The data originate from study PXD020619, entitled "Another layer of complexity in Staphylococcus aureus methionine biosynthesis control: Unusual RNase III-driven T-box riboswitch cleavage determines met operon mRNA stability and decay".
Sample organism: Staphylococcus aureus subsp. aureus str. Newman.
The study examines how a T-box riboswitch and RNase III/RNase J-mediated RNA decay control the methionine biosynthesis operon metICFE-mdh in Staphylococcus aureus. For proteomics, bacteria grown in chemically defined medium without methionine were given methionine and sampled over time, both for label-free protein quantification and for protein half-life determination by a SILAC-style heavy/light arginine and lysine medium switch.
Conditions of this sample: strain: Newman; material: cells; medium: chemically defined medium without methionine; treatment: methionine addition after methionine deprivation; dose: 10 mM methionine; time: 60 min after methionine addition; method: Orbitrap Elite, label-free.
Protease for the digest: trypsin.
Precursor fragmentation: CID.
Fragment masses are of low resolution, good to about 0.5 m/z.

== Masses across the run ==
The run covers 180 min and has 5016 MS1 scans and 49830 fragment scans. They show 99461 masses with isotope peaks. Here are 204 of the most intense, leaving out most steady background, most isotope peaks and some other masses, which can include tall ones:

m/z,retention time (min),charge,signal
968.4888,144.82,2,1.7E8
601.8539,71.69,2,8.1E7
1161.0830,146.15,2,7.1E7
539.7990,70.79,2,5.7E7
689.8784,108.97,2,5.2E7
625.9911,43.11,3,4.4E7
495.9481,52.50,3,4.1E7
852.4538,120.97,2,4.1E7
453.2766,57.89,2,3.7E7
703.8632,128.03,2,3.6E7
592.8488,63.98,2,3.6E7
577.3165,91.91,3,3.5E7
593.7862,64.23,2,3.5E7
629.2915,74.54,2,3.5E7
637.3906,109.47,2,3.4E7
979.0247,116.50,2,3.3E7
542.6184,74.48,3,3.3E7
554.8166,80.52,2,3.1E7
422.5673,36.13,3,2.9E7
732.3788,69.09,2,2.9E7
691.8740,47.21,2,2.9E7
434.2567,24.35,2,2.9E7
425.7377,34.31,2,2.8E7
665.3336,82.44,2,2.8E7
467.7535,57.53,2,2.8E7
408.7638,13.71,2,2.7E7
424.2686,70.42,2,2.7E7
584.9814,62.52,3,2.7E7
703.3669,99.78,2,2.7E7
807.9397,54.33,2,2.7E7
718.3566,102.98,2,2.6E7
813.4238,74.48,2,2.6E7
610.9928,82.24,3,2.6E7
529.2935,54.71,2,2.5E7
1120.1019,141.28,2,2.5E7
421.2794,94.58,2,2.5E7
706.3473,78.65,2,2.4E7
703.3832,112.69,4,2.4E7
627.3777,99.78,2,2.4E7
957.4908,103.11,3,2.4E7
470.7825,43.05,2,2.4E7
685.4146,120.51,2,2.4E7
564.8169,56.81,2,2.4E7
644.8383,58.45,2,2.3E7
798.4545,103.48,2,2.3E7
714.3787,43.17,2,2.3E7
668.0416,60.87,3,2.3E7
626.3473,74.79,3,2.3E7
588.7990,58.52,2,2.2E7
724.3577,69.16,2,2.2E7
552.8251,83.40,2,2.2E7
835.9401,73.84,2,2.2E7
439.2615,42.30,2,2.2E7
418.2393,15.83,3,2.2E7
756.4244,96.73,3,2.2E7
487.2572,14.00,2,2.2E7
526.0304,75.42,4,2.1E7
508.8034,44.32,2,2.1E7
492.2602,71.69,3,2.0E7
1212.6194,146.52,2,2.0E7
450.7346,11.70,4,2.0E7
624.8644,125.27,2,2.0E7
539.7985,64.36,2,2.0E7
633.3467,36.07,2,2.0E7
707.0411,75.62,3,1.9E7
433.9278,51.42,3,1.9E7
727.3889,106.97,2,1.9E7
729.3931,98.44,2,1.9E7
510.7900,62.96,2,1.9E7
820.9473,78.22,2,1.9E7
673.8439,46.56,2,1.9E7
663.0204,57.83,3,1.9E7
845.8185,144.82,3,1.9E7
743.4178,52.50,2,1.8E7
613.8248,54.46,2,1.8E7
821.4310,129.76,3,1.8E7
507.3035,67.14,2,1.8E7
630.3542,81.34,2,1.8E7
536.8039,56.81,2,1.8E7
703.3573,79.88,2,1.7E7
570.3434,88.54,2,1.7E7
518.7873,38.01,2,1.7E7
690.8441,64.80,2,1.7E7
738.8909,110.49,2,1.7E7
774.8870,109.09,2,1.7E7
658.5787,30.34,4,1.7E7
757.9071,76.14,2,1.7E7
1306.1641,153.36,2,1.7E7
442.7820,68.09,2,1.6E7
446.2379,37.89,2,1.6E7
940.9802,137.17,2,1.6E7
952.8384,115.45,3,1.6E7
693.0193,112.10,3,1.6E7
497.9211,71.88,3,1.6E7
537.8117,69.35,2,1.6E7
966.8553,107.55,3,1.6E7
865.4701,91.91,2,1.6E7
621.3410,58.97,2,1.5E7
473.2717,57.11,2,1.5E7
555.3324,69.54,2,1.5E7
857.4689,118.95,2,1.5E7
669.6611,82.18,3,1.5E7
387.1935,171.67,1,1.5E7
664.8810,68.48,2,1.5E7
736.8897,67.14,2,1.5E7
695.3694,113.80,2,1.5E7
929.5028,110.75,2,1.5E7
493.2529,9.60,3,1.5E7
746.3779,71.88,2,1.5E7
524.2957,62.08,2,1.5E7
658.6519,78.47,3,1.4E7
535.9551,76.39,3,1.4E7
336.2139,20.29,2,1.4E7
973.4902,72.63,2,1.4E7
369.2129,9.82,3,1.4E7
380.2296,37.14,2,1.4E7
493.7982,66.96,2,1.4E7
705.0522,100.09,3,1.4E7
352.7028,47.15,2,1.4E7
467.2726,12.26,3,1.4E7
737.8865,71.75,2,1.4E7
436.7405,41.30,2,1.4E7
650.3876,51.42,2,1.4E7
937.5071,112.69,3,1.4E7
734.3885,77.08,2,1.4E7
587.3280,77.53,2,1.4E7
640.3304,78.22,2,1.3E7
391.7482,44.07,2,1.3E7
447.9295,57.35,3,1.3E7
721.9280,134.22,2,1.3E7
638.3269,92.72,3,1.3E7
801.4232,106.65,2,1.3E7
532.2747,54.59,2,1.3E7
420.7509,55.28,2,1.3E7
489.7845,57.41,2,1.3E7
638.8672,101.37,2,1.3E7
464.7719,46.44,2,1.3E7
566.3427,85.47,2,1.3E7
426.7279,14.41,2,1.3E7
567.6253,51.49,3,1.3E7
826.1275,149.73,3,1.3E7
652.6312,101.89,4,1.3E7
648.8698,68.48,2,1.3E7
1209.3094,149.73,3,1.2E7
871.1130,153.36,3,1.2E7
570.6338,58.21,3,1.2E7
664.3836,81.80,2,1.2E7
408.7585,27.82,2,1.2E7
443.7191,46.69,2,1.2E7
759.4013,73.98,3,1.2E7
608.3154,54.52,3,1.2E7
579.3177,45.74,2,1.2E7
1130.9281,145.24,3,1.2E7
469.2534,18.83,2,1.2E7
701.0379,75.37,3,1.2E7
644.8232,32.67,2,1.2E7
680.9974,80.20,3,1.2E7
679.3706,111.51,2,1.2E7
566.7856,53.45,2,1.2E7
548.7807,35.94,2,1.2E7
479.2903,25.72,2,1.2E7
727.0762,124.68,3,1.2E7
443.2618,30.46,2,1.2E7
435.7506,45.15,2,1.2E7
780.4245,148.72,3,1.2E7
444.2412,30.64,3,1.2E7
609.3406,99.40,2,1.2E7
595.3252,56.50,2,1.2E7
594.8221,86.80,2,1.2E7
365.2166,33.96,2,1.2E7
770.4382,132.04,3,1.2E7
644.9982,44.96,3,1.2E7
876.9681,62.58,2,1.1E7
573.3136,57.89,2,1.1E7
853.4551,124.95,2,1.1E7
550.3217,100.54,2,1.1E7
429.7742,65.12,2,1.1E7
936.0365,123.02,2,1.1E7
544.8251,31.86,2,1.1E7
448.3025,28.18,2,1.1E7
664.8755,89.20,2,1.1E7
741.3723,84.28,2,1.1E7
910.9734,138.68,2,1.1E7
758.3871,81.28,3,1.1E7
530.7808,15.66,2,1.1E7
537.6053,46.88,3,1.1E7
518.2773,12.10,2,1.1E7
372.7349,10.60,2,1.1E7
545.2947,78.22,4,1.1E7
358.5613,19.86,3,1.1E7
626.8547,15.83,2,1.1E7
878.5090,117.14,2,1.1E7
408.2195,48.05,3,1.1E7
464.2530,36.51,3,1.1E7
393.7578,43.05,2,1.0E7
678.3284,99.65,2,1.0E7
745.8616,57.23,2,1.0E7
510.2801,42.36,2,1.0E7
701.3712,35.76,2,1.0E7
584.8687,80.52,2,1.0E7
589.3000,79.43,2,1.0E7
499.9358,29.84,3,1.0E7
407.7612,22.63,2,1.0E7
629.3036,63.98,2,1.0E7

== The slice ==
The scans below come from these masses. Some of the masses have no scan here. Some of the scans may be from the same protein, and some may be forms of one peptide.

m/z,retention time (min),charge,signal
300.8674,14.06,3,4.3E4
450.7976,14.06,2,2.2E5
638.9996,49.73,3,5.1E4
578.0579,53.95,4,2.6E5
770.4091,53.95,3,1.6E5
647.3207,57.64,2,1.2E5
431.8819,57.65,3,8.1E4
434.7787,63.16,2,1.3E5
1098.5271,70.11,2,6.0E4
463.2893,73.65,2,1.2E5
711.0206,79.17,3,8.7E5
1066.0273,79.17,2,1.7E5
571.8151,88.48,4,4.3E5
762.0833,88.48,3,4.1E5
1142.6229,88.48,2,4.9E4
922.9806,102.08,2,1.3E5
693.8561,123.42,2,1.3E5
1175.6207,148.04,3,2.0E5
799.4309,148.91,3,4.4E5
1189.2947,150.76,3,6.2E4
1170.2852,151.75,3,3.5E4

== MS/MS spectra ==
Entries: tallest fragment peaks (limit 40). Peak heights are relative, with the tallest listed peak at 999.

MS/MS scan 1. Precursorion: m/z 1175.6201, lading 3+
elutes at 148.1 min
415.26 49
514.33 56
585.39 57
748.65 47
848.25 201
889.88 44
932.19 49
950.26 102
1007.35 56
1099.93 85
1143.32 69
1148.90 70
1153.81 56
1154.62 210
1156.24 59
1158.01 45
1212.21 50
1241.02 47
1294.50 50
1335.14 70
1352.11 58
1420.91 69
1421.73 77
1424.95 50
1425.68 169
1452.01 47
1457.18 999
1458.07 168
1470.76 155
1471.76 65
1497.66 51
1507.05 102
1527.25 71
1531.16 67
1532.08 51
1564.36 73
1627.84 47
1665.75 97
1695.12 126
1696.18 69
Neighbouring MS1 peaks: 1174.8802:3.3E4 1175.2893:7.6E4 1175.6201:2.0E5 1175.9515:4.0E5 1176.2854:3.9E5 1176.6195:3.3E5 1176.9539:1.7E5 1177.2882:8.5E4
Interpreted peaks: y16+ = 1695.12 | y16++ = 848.25 | y18++ = 950.26 | y21++ = 1099.93 | y22++ = 1156.24 | y27++ = 1457.18 | b5+ = 514.33 | b22++ = 1143.32 | b16-H2O+ = 1665.75 | b27-H2O++ = 1425.68 | a6+ = 585.39 | y16+ M+1 = 1696.18
Leading candidate: VPTTDVPLDLYLSVLGM[+15.9949]PGQTAYHGLLDIGQPK (90%)

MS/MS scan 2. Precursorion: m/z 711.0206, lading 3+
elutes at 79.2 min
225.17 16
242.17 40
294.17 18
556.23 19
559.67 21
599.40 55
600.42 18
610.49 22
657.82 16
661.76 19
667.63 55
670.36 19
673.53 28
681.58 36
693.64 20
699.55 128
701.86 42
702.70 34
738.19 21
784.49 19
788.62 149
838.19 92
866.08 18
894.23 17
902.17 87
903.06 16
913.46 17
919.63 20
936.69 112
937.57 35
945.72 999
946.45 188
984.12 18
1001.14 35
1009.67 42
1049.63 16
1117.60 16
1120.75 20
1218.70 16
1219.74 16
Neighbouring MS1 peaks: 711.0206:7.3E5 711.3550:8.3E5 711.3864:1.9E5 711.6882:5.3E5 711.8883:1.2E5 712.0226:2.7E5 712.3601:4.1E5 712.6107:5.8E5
Interpreted peaks: y5+ = 599.40 | y10+ = 1117.60 | y10++ = 559.67 | y12++ = 681.58 | y13++ = 738.19 | y14++ = 788.62 | y15++ = 838.19 | y16++ = 902.17 | y17++ = 945.72 | y18++ = 1009.67 | b2+ = 242.17 | b11+ = 1218.70 | b17++ = 919.63 | y17-H2O++ = 936.69 | y5+ M+1 = 600.42
Leading candidate: IQSQVTIEDGFENAPHAFK (99%)

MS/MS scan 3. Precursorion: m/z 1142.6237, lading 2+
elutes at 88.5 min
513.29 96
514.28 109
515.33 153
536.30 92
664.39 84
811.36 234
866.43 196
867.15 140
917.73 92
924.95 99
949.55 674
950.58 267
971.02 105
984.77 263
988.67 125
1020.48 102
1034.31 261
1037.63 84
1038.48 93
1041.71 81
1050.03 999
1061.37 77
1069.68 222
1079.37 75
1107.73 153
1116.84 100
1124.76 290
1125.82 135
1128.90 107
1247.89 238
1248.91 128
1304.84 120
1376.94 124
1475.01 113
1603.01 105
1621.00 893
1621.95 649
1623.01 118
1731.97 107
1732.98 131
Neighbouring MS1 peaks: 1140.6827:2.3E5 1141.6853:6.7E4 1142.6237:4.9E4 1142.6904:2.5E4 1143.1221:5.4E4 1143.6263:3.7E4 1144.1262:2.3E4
Interpreted peaks: y9+ = 949.55 | y12+ = 1247.89 | y13+ = 1376.94 | y15+ = 1621.00 | y15++ = 811.36 | y17++ = 924.95 | y19++ = 1050.03 | b5+ = 536.30 | b6+ = 664.39 | b9+ = 1037.63 | b16+ = 1731.97 | b18++ = 984.77 | b19++ = 1034.31 | b20++ = 1069.68 | y11-H2O+ = 1116.84 | y15-H2O+ = 1603.01 | b9-NH3+ = 1020.48 | y9+ M+1 = 950.58 | y12+ M+1 = 1248.91 | y15+ M+1 = 1621.95 | b16+ M+1 = 1732.98
Leading candidate: ADSYVQPFEIGKPIVSHVVAK (99%)

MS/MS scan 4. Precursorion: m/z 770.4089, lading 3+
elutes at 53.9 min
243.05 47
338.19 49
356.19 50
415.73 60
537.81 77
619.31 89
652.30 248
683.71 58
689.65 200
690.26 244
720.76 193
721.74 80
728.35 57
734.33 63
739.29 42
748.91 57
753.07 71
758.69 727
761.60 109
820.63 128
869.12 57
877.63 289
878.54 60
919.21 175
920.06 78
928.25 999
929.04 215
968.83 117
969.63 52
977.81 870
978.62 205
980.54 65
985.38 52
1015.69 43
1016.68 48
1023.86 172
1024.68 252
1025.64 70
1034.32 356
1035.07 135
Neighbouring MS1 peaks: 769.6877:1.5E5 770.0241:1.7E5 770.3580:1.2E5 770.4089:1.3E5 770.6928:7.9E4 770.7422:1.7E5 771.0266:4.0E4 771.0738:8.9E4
Interpreted peaks: y7++ = 415.73 | y9++ = 537.81 | y12++ = 720.76 | y14++ = 820.63 | y15++ = 877.63 | y16++ = 928.25 | y16+++ = 619.31 | y17++ = 977.81 | y18++ = 1034.32 | b2+ = 243.05 | b3+ = 356.19 | y16-H2O++ = 919.21 | b7-H2O+ = 739.29
Leading candidate: ELIVTNSIHLDEDRKPSNTK (99%)

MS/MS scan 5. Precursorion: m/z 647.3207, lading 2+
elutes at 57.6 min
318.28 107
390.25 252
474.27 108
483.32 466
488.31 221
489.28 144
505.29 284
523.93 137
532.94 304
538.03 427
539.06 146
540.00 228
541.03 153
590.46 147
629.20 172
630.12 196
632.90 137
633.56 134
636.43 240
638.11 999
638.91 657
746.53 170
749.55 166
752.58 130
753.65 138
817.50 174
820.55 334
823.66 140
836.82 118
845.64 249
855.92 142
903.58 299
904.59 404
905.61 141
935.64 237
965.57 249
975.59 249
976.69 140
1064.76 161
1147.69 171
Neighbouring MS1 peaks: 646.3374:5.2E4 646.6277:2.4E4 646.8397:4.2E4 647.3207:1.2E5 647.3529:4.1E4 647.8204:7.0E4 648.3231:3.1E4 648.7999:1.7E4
Interpreted peaks: y5+ = 636.43 | y6+ = 749.55 | y7+ = 820.55 | y8+ = 935.64 | y9+ = 1064.76 | y9++ = 532.94 | y10++ = 590.46 | b4+ = 474.27 | b10+ = 1147.69 | precursor-H2O++ = 638.11
Leading candidate: NDEDALFDKVK (99%)

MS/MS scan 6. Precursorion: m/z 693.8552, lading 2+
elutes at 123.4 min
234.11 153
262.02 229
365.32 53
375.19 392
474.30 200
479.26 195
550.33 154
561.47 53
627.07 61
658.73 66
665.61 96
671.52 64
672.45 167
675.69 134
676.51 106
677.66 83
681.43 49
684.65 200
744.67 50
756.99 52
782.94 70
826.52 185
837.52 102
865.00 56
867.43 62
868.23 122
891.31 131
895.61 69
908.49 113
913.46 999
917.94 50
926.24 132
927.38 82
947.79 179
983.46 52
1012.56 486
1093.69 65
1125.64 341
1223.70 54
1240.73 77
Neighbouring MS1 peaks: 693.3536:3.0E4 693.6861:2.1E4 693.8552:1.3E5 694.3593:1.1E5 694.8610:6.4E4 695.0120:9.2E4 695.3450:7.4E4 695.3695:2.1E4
Interpreted peaks: y3+ = 365.32 | y4+ = 479.26 | y5+ = 550.33 | y7+ = 826.52 | y8+ = 913.46 | y9+ = 1012.56 | y10+ = 1125.64 | b2+ = 262.02 | b3+ = 375.19 | b4+ = 474.30 | b5+ = 561.47 | b7+ = 837.52 | b8+ = 908.49 | b10+ = 1093.69 | b11+ = 1240.73 | y8-H2O+ = 895.61 | b6-H2O+ = 672.45 | b11-NH3+ = 1223.70 | a2+ = 234.11 | precursor-H2O++ = 684.65
Leading candidate: [+57.0215]-GFLVSEFANAFK (70%) or another sequence or form (30%)

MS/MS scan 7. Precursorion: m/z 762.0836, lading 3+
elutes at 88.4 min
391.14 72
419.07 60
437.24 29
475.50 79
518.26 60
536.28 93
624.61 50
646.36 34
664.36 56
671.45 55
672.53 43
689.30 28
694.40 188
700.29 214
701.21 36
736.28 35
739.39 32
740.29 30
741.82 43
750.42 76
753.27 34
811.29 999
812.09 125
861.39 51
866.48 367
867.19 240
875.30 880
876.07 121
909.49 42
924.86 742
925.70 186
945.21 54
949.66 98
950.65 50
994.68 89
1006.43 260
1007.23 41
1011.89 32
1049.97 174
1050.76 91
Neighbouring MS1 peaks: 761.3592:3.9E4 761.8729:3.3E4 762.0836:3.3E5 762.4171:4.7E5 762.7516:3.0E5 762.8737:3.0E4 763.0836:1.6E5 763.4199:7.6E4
The same neutral mass as scan 3, in a different charge state and at about the same time. The peaks in common include scan 3's b5+, b6+, y9+, y15++, y17++ and y19++.
Interpreted peaks: y7+ = 739.39 | y9+ = 949.66 | y9++ = 475.50 | y12++ = 624.61 | y15++ = 811.29 | y16++ = 875.30 | y17++ = 924.86 | y18++ = 1006.43 | y19++ = 1049.97 | y19+++ = 700.29 | b4+ = 437.24 | b5+ = 536.28 | b6+ = 664.36 | b16++ = 866.48 | b5-H2O+ = 518.26 | b6-H2O+ = 646.36 | y9+ M+1 = 950.65
Leading candidate: ADSYVQPFEIGKPIVSHVVAK (99%)

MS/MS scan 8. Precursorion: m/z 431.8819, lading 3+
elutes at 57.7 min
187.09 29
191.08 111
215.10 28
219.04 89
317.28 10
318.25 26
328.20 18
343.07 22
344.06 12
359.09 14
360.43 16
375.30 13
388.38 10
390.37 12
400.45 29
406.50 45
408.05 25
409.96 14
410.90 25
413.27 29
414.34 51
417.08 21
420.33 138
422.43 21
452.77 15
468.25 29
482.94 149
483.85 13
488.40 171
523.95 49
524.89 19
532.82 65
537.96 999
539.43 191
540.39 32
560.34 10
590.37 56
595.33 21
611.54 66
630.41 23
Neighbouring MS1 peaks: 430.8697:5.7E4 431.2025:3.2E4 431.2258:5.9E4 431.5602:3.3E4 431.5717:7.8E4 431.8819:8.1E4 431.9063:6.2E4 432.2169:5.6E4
Interpreted peaks: y7++ = 410.90 | y8++ = 468.25 | y9++ = 532.82 | y10++ = 590.37
Leading candidate: NDEDALFDKVK (90%)

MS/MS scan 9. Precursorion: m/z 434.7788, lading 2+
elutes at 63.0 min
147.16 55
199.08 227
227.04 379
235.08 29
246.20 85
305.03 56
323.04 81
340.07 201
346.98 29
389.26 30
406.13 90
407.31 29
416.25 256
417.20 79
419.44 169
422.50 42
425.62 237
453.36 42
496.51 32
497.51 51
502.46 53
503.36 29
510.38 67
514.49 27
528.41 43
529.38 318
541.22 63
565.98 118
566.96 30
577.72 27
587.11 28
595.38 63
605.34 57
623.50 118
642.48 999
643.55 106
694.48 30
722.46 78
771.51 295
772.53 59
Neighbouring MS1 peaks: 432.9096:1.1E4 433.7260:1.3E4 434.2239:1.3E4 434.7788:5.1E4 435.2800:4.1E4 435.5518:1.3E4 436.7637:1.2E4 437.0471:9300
Interpreted peaks: y1+ = 147.16 | y2+ = 246.20 | y4+ = 416.25 | y5+ = 529.38 | y6+ = 642.48 | y7+ = 771.51 | b2+ = 227.04 | b3+ = 340.07 | b4+ = 453.36 | b5+ = 510.38 | b6+ = 623.50 | b7+ = 722.46 | b6-H2O+ = 605.34 | a2+ = 199.08 | a6+ = 595.38 | a7+ = 694.48 | precursor-H2O++ = 425.62 | y4+ M+1 = 417.20 | y6+ M+1 = 643.55 | y7+ M+1 = 772.53
Leading candidate: PEIIGIVK (99%)

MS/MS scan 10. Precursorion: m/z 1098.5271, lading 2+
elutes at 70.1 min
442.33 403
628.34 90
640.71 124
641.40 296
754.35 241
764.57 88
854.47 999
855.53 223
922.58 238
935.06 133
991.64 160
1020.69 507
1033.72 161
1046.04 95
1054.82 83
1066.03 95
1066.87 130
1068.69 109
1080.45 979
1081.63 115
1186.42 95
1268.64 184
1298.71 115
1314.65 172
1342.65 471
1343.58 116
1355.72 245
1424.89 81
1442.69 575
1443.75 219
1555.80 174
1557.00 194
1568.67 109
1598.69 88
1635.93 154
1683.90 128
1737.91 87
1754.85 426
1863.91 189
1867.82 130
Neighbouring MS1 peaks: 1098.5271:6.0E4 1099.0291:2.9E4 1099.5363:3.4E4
Interpreted peaks: y4+ = 442.33 | y6+ = 628.34 | y8+ = 854.47 | y9+ = 991.64 | y11+ = 1268.64 | y12+ = 1355.72 | y13+ = 1442.69 | y14+ = 1555.80 | y16+ = 1683.90 | y17++ = 922.58 | y19++ = 1020.69 | b6+ = 641.40 | b7+ = 754.35 | b12+ = 1342.65 | b14+ = 1568.67 | b16+ = 1754.85 | b17+ = 1867.82 | a12+ = 1314.65 | y8+ M+1 = 855.53 | b12+ M+1 = 1343.58 | y13+ M+1 = 1443.75
Leading candidate: [+57.0215]-VPVC[+57.0215]GAISSYNHPEADIGPR (85%) or another sequence or form (15%)

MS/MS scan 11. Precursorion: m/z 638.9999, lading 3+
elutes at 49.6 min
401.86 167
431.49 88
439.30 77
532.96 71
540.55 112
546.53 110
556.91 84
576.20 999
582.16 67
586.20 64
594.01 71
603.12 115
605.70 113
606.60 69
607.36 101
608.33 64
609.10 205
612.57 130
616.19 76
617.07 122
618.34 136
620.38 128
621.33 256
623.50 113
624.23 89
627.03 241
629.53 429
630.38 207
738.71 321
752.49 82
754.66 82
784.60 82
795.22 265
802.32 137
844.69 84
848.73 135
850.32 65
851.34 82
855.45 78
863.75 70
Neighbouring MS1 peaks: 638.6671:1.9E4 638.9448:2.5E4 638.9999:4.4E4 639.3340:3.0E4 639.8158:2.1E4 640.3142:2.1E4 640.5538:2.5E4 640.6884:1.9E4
Interpreted peaks: y8++ = 431.49 | y11++ = 582.16 | y14++ = 738.71 | y15++ = 795.22 | y16++ = 863.75 | y16+++ = 576.20 | b4+ = 439.30 | b7+ = 752.49 | b8+ = 851.34 | b15++ = 784.60 | b16++ = 848.73
Leading candidate: TSHITIVVSDGKEEAKEA as its M+1 isotope (85%) or another sequence or form (15%)

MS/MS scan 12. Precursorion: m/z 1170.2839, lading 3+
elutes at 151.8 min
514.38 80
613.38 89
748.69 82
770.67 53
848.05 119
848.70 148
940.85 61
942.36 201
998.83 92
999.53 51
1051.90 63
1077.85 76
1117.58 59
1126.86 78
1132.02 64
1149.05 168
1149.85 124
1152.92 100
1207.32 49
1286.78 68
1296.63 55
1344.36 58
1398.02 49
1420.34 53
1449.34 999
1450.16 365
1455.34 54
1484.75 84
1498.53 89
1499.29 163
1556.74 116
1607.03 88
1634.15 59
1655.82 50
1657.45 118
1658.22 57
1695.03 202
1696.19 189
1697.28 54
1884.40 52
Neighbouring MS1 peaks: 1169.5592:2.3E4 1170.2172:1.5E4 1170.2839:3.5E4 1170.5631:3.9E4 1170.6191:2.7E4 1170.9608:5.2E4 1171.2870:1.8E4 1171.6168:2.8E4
Relative to scan 1, the neutral mass is about 16.01 Da lighter. Recurring here: scan 1's b5+, y16+ and y16++. Shifted by that mass, divided by the ion's charge: that scan's y18++ to 942.36.
Interpreted peaks: y7+ = 770.67 | y9+ = 940.85 | y10+ = 1077.85 | y16+ = 1695.03 | y16++ = 848.05 | y18++ = 942.36 | y19++ = 998.83 | y28++ = 1498.53 | y28+++ = 999.53 | b5+ = 514.38 | b6+ = 613.38 | b10+ = 1051.90 | b28++ = 1484.75 | y16+ M+1 = 1696.19
Leading candidate: VPTTDVPLDLYLSVLGMPGQTAYHGLLDIGQPK (90%)

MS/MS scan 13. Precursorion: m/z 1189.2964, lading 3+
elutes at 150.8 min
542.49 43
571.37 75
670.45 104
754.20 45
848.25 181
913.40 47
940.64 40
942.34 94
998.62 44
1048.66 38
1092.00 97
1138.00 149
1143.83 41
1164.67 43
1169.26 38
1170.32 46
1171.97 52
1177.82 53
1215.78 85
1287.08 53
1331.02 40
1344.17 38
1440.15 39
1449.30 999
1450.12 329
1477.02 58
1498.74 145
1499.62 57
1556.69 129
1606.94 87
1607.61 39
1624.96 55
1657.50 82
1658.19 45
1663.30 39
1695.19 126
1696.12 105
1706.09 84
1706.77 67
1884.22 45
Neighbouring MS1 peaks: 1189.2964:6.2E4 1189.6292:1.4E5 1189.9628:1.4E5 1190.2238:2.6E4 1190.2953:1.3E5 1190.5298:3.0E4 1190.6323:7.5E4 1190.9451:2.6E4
Interpreted peaks: y5+ = 542.49 | y9+ = 940.64 | y16+ = 1695.19 | y16++ = 848.25 | y17++ = 913.40 | y18++ = 942.34 | y19++ = 998.62 | y21++ = 1092.00 | y25++ = 1344.17 | y28++ = 1498.74 | b5+ = 571.37 | b6+ = 670.45 | y16+ M+1 = 1696.12
Leading candidate: [+57.0215]-VPTTDVPLDLYLSVLGMPGQTAYHGLLDIGQPK (35%) or another sequence or form (65%)

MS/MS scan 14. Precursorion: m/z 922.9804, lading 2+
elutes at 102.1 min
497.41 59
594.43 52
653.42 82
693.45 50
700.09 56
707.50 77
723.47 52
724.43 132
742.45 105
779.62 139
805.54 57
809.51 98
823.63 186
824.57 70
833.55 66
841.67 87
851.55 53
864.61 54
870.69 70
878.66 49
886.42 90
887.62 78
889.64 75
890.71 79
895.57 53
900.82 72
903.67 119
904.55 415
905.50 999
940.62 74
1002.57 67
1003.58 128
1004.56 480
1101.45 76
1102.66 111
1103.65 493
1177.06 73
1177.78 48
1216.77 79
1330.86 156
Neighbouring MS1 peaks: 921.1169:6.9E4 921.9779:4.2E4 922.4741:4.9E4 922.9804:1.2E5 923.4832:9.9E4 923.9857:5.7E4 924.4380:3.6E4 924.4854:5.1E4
Interpreted peaks: y7+ = 905.50 | y8+ = 1004.56 | y9+ = 1103.65 | y11+ = 1330.86 | b8+ = 742.45 | b9+ = 841.67 | b10+ = 940.62 | b6-H2O+ = 497.41 | b8-H2O+ = 724.43 | b9-H2O+ = 823.63
Leading candidate: ASAATINIVVP[+15.9949]YYGYAR (35%) or another sequence or form (65%)

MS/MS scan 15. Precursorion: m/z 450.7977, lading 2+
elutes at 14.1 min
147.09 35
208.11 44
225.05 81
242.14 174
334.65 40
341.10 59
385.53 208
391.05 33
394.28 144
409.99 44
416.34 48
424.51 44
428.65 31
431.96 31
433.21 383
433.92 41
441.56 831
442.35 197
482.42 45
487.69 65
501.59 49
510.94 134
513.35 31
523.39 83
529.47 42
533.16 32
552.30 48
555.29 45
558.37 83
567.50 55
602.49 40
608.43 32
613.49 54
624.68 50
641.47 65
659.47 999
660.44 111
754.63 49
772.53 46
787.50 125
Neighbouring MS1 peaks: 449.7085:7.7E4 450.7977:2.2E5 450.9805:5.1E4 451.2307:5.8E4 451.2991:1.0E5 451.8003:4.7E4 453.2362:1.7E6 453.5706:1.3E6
Interpreted peaks: y1+ = 147.09 | y5+ = 602.49 | y6+ = 659.47 | y7+ = 787.50 | y7++ = 394.28 | b2+ = 242.14 | b5+ = 513.35 | b7+ = 754.63 | y6-H2O+ = 641.47 | y7-H2O++ = 385.53 | b2-NH3+ = 225.05 | b6-H2O+ = 608.43 | precursor-H2O++ = 441.56 | y6+ M+1 = 660.44
Leading candidate: IQGTLIKK (95%)

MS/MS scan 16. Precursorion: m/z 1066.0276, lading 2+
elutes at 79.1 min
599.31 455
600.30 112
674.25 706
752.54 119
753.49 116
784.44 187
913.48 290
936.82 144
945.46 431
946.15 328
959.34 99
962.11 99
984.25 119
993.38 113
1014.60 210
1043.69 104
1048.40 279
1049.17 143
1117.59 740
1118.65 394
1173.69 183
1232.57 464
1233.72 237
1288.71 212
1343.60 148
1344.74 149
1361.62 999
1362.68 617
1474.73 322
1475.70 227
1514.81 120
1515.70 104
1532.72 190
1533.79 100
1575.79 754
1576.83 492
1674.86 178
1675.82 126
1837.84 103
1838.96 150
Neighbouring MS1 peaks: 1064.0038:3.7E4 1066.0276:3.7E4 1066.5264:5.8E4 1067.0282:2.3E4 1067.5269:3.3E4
Same neutral mass as scan 2, in a different charge state and at about the same time. The peaks in common include scan 2's y5+, y10+ and y17++.
Interpreted peaks: y5+ = 599.31 | y7+ = 784.44 | y8+ = 913.48 | y10+ = 1117.59 | y11+ = 1232.57 | y12+ = 1361.62 | y13+ = 1474.73 | y14+ = 1575.79 | y15+ = 1674.86 | y17++ = 945.46 | b9+ = 1014.60 | b14+ = 1532.72 | b17+ = 1837.84 | y12-H2O+ = 1343.60 | b7-H2O+ = 752.54 | b14-H2O+ = 1514.81 | y5+ M+1 = 600.30 | y10+ M+1 = 1118.65 | y11+ M+1 = 1233.72 | y12+ M+1 = 1362.68 | y13+ M+1 = 1475.70 | b14+ M+1 = 1533.79 | y14+ M+1 = 1576.83 | y15+ M+1 = 1675.82
Leading candidate: IQSQVTIEDGFENAPHAFK (99%)

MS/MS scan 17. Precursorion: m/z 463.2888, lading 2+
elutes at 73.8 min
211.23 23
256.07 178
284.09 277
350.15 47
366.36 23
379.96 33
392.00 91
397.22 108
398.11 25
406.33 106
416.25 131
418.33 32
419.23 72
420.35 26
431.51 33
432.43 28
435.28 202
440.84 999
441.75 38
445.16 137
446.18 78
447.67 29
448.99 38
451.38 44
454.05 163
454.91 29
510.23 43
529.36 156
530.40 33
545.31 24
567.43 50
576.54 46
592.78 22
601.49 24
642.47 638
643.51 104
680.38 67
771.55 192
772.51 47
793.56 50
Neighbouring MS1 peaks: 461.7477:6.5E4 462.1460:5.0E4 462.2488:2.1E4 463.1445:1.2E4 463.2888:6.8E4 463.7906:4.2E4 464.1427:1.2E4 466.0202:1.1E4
Against scan 9, this peptide measures about 57.02 Da heavier. The peaks in common include that scan's y4+, y5+, y6+ and y7+. Moved by the same mass: scan 9's b2+ to 284.09, b3+ to 397.22, b4+ to 510.23, b5+ to 567.43, b6+ to 680.38.
Interpreted peaks: y4+ = 416.25 | y5+ = 529.36 | y6+ = 642.47 | y7+ = 771.55 | b2+ = 284.09 | b3+ = 397.22 | b4+ = 510.23 | b5+ = 567.43 | b6+ = 680.38 | a2+ = 256.07 | precursor-H2O++ = 454.05 | b3+ M+1 = 398.11 | y5+ M+1 = 530.40 | y6+ M+1 = 643.51 | y7+ M+1 = 772.51
Leading candidate: [+57.0215]-PEIIGIVK (80%) or another sequence or form (20%)

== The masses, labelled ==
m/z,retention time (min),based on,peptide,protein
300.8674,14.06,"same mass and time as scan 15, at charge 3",IQGTLIKK,Uncharacterized protein (A0A0H3KI57)
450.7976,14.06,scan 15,IQGTLIKK,Uncharacterized protein (A0A0H3KI57)
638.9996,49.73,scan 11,TSHITIVVSDGKEEAKEA as its M+1 isotope,rplV
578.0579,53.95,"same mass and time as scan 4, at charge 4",ELIVTNSIHLDEDRKPSNTK,prs
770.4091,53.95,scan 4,ELIVTNSIHLDEDRKPSNTK,prs
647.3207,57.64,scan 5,NDEDALFDKVK,"Glycosyl transferase, group 1 family protein (A0A0H3KB58)"
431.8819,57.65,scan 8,NDEDALFDKVK,"Glycosyl transferase, group 1 family protein (A0A0H3KB58)"
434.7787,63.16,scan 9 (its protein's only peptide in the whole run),PEIIGIVK,Phi Mu50B-like protein (A0A0H3KDP5) (rests on one peptide)
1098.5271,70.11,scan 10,[+57.0215]-VPVC[+57.0215]GAISSYNHPEADIGPR,Uncharacterized protein (A0A0H3KI57)
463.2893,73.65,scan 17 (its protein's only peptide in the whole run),[+57.0215]-PEIIGIVK (uncertain),"Phi Mu50B-like protein (A0A0H3KDP5), if the peptide is right (rests on one peptide)"
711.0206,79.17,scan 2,IQSQVTIEDGFENAPHAFK,Uncharacterized protein (A0A0H3KI57)
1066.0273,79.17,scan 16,IQSQVTIEDGFENAPHAFK,Uncharacterized protein (A0A0H3KI57)
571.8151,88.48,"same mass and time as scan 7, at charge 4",ADSYVQPFEIGKPIVSHVVAK,Uncharacterized protein (A0A0H3KI57)
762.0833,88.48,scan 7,ADSYVQPFEIGKPIVSHVVAK,Uncharacterized protein (A0A0H3KI57)
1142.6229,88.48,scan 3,ADSYVQPFEIGKPIVSHVVAK,Uncharacterized protein (A0A0H3KI57)
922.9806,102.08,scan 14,ASAATINIVVP[+15.9949]YYGYAR (only a guess),"prs, if the peptide is right"
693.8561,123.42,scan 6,[+57.0215]-GFLVSEFANAFK (uncertain),"Uncharacterized protein (A0A0H3KI57), if the peptide is right"
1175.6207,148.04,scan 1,VPTTDVPLDLYLSVLGM[+15.9949]PGQTAYHGLLDIGQPK,Uncharacterized protein (A0A0H3KI57)
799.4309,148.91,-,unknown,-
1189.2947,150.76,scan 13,[+57.0215]-VPTTDVPLDLYLSVLGMPGQTAYHGLLDIGQPK (only a guess),"Uncharacterized protein (A0A0H3KI57), if the peptide is right"
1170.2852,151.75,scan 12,VPTTDVPLDLYLSVLGMPGQTAYHGLLDIGQPK,Uncharacterized protein (A0A0H3KI57)

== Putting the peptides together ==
- Scans 1, 2, 3, 7, 10, 12, 15 and 16: 5 peptides of Uncharacterized protein (NWMN_2091, A0A0H3KI57). These scans cover residues 56-76, 111-143, 239-266 and 298-316 of its 333 residues. Scans 6 and 13 may belong here too.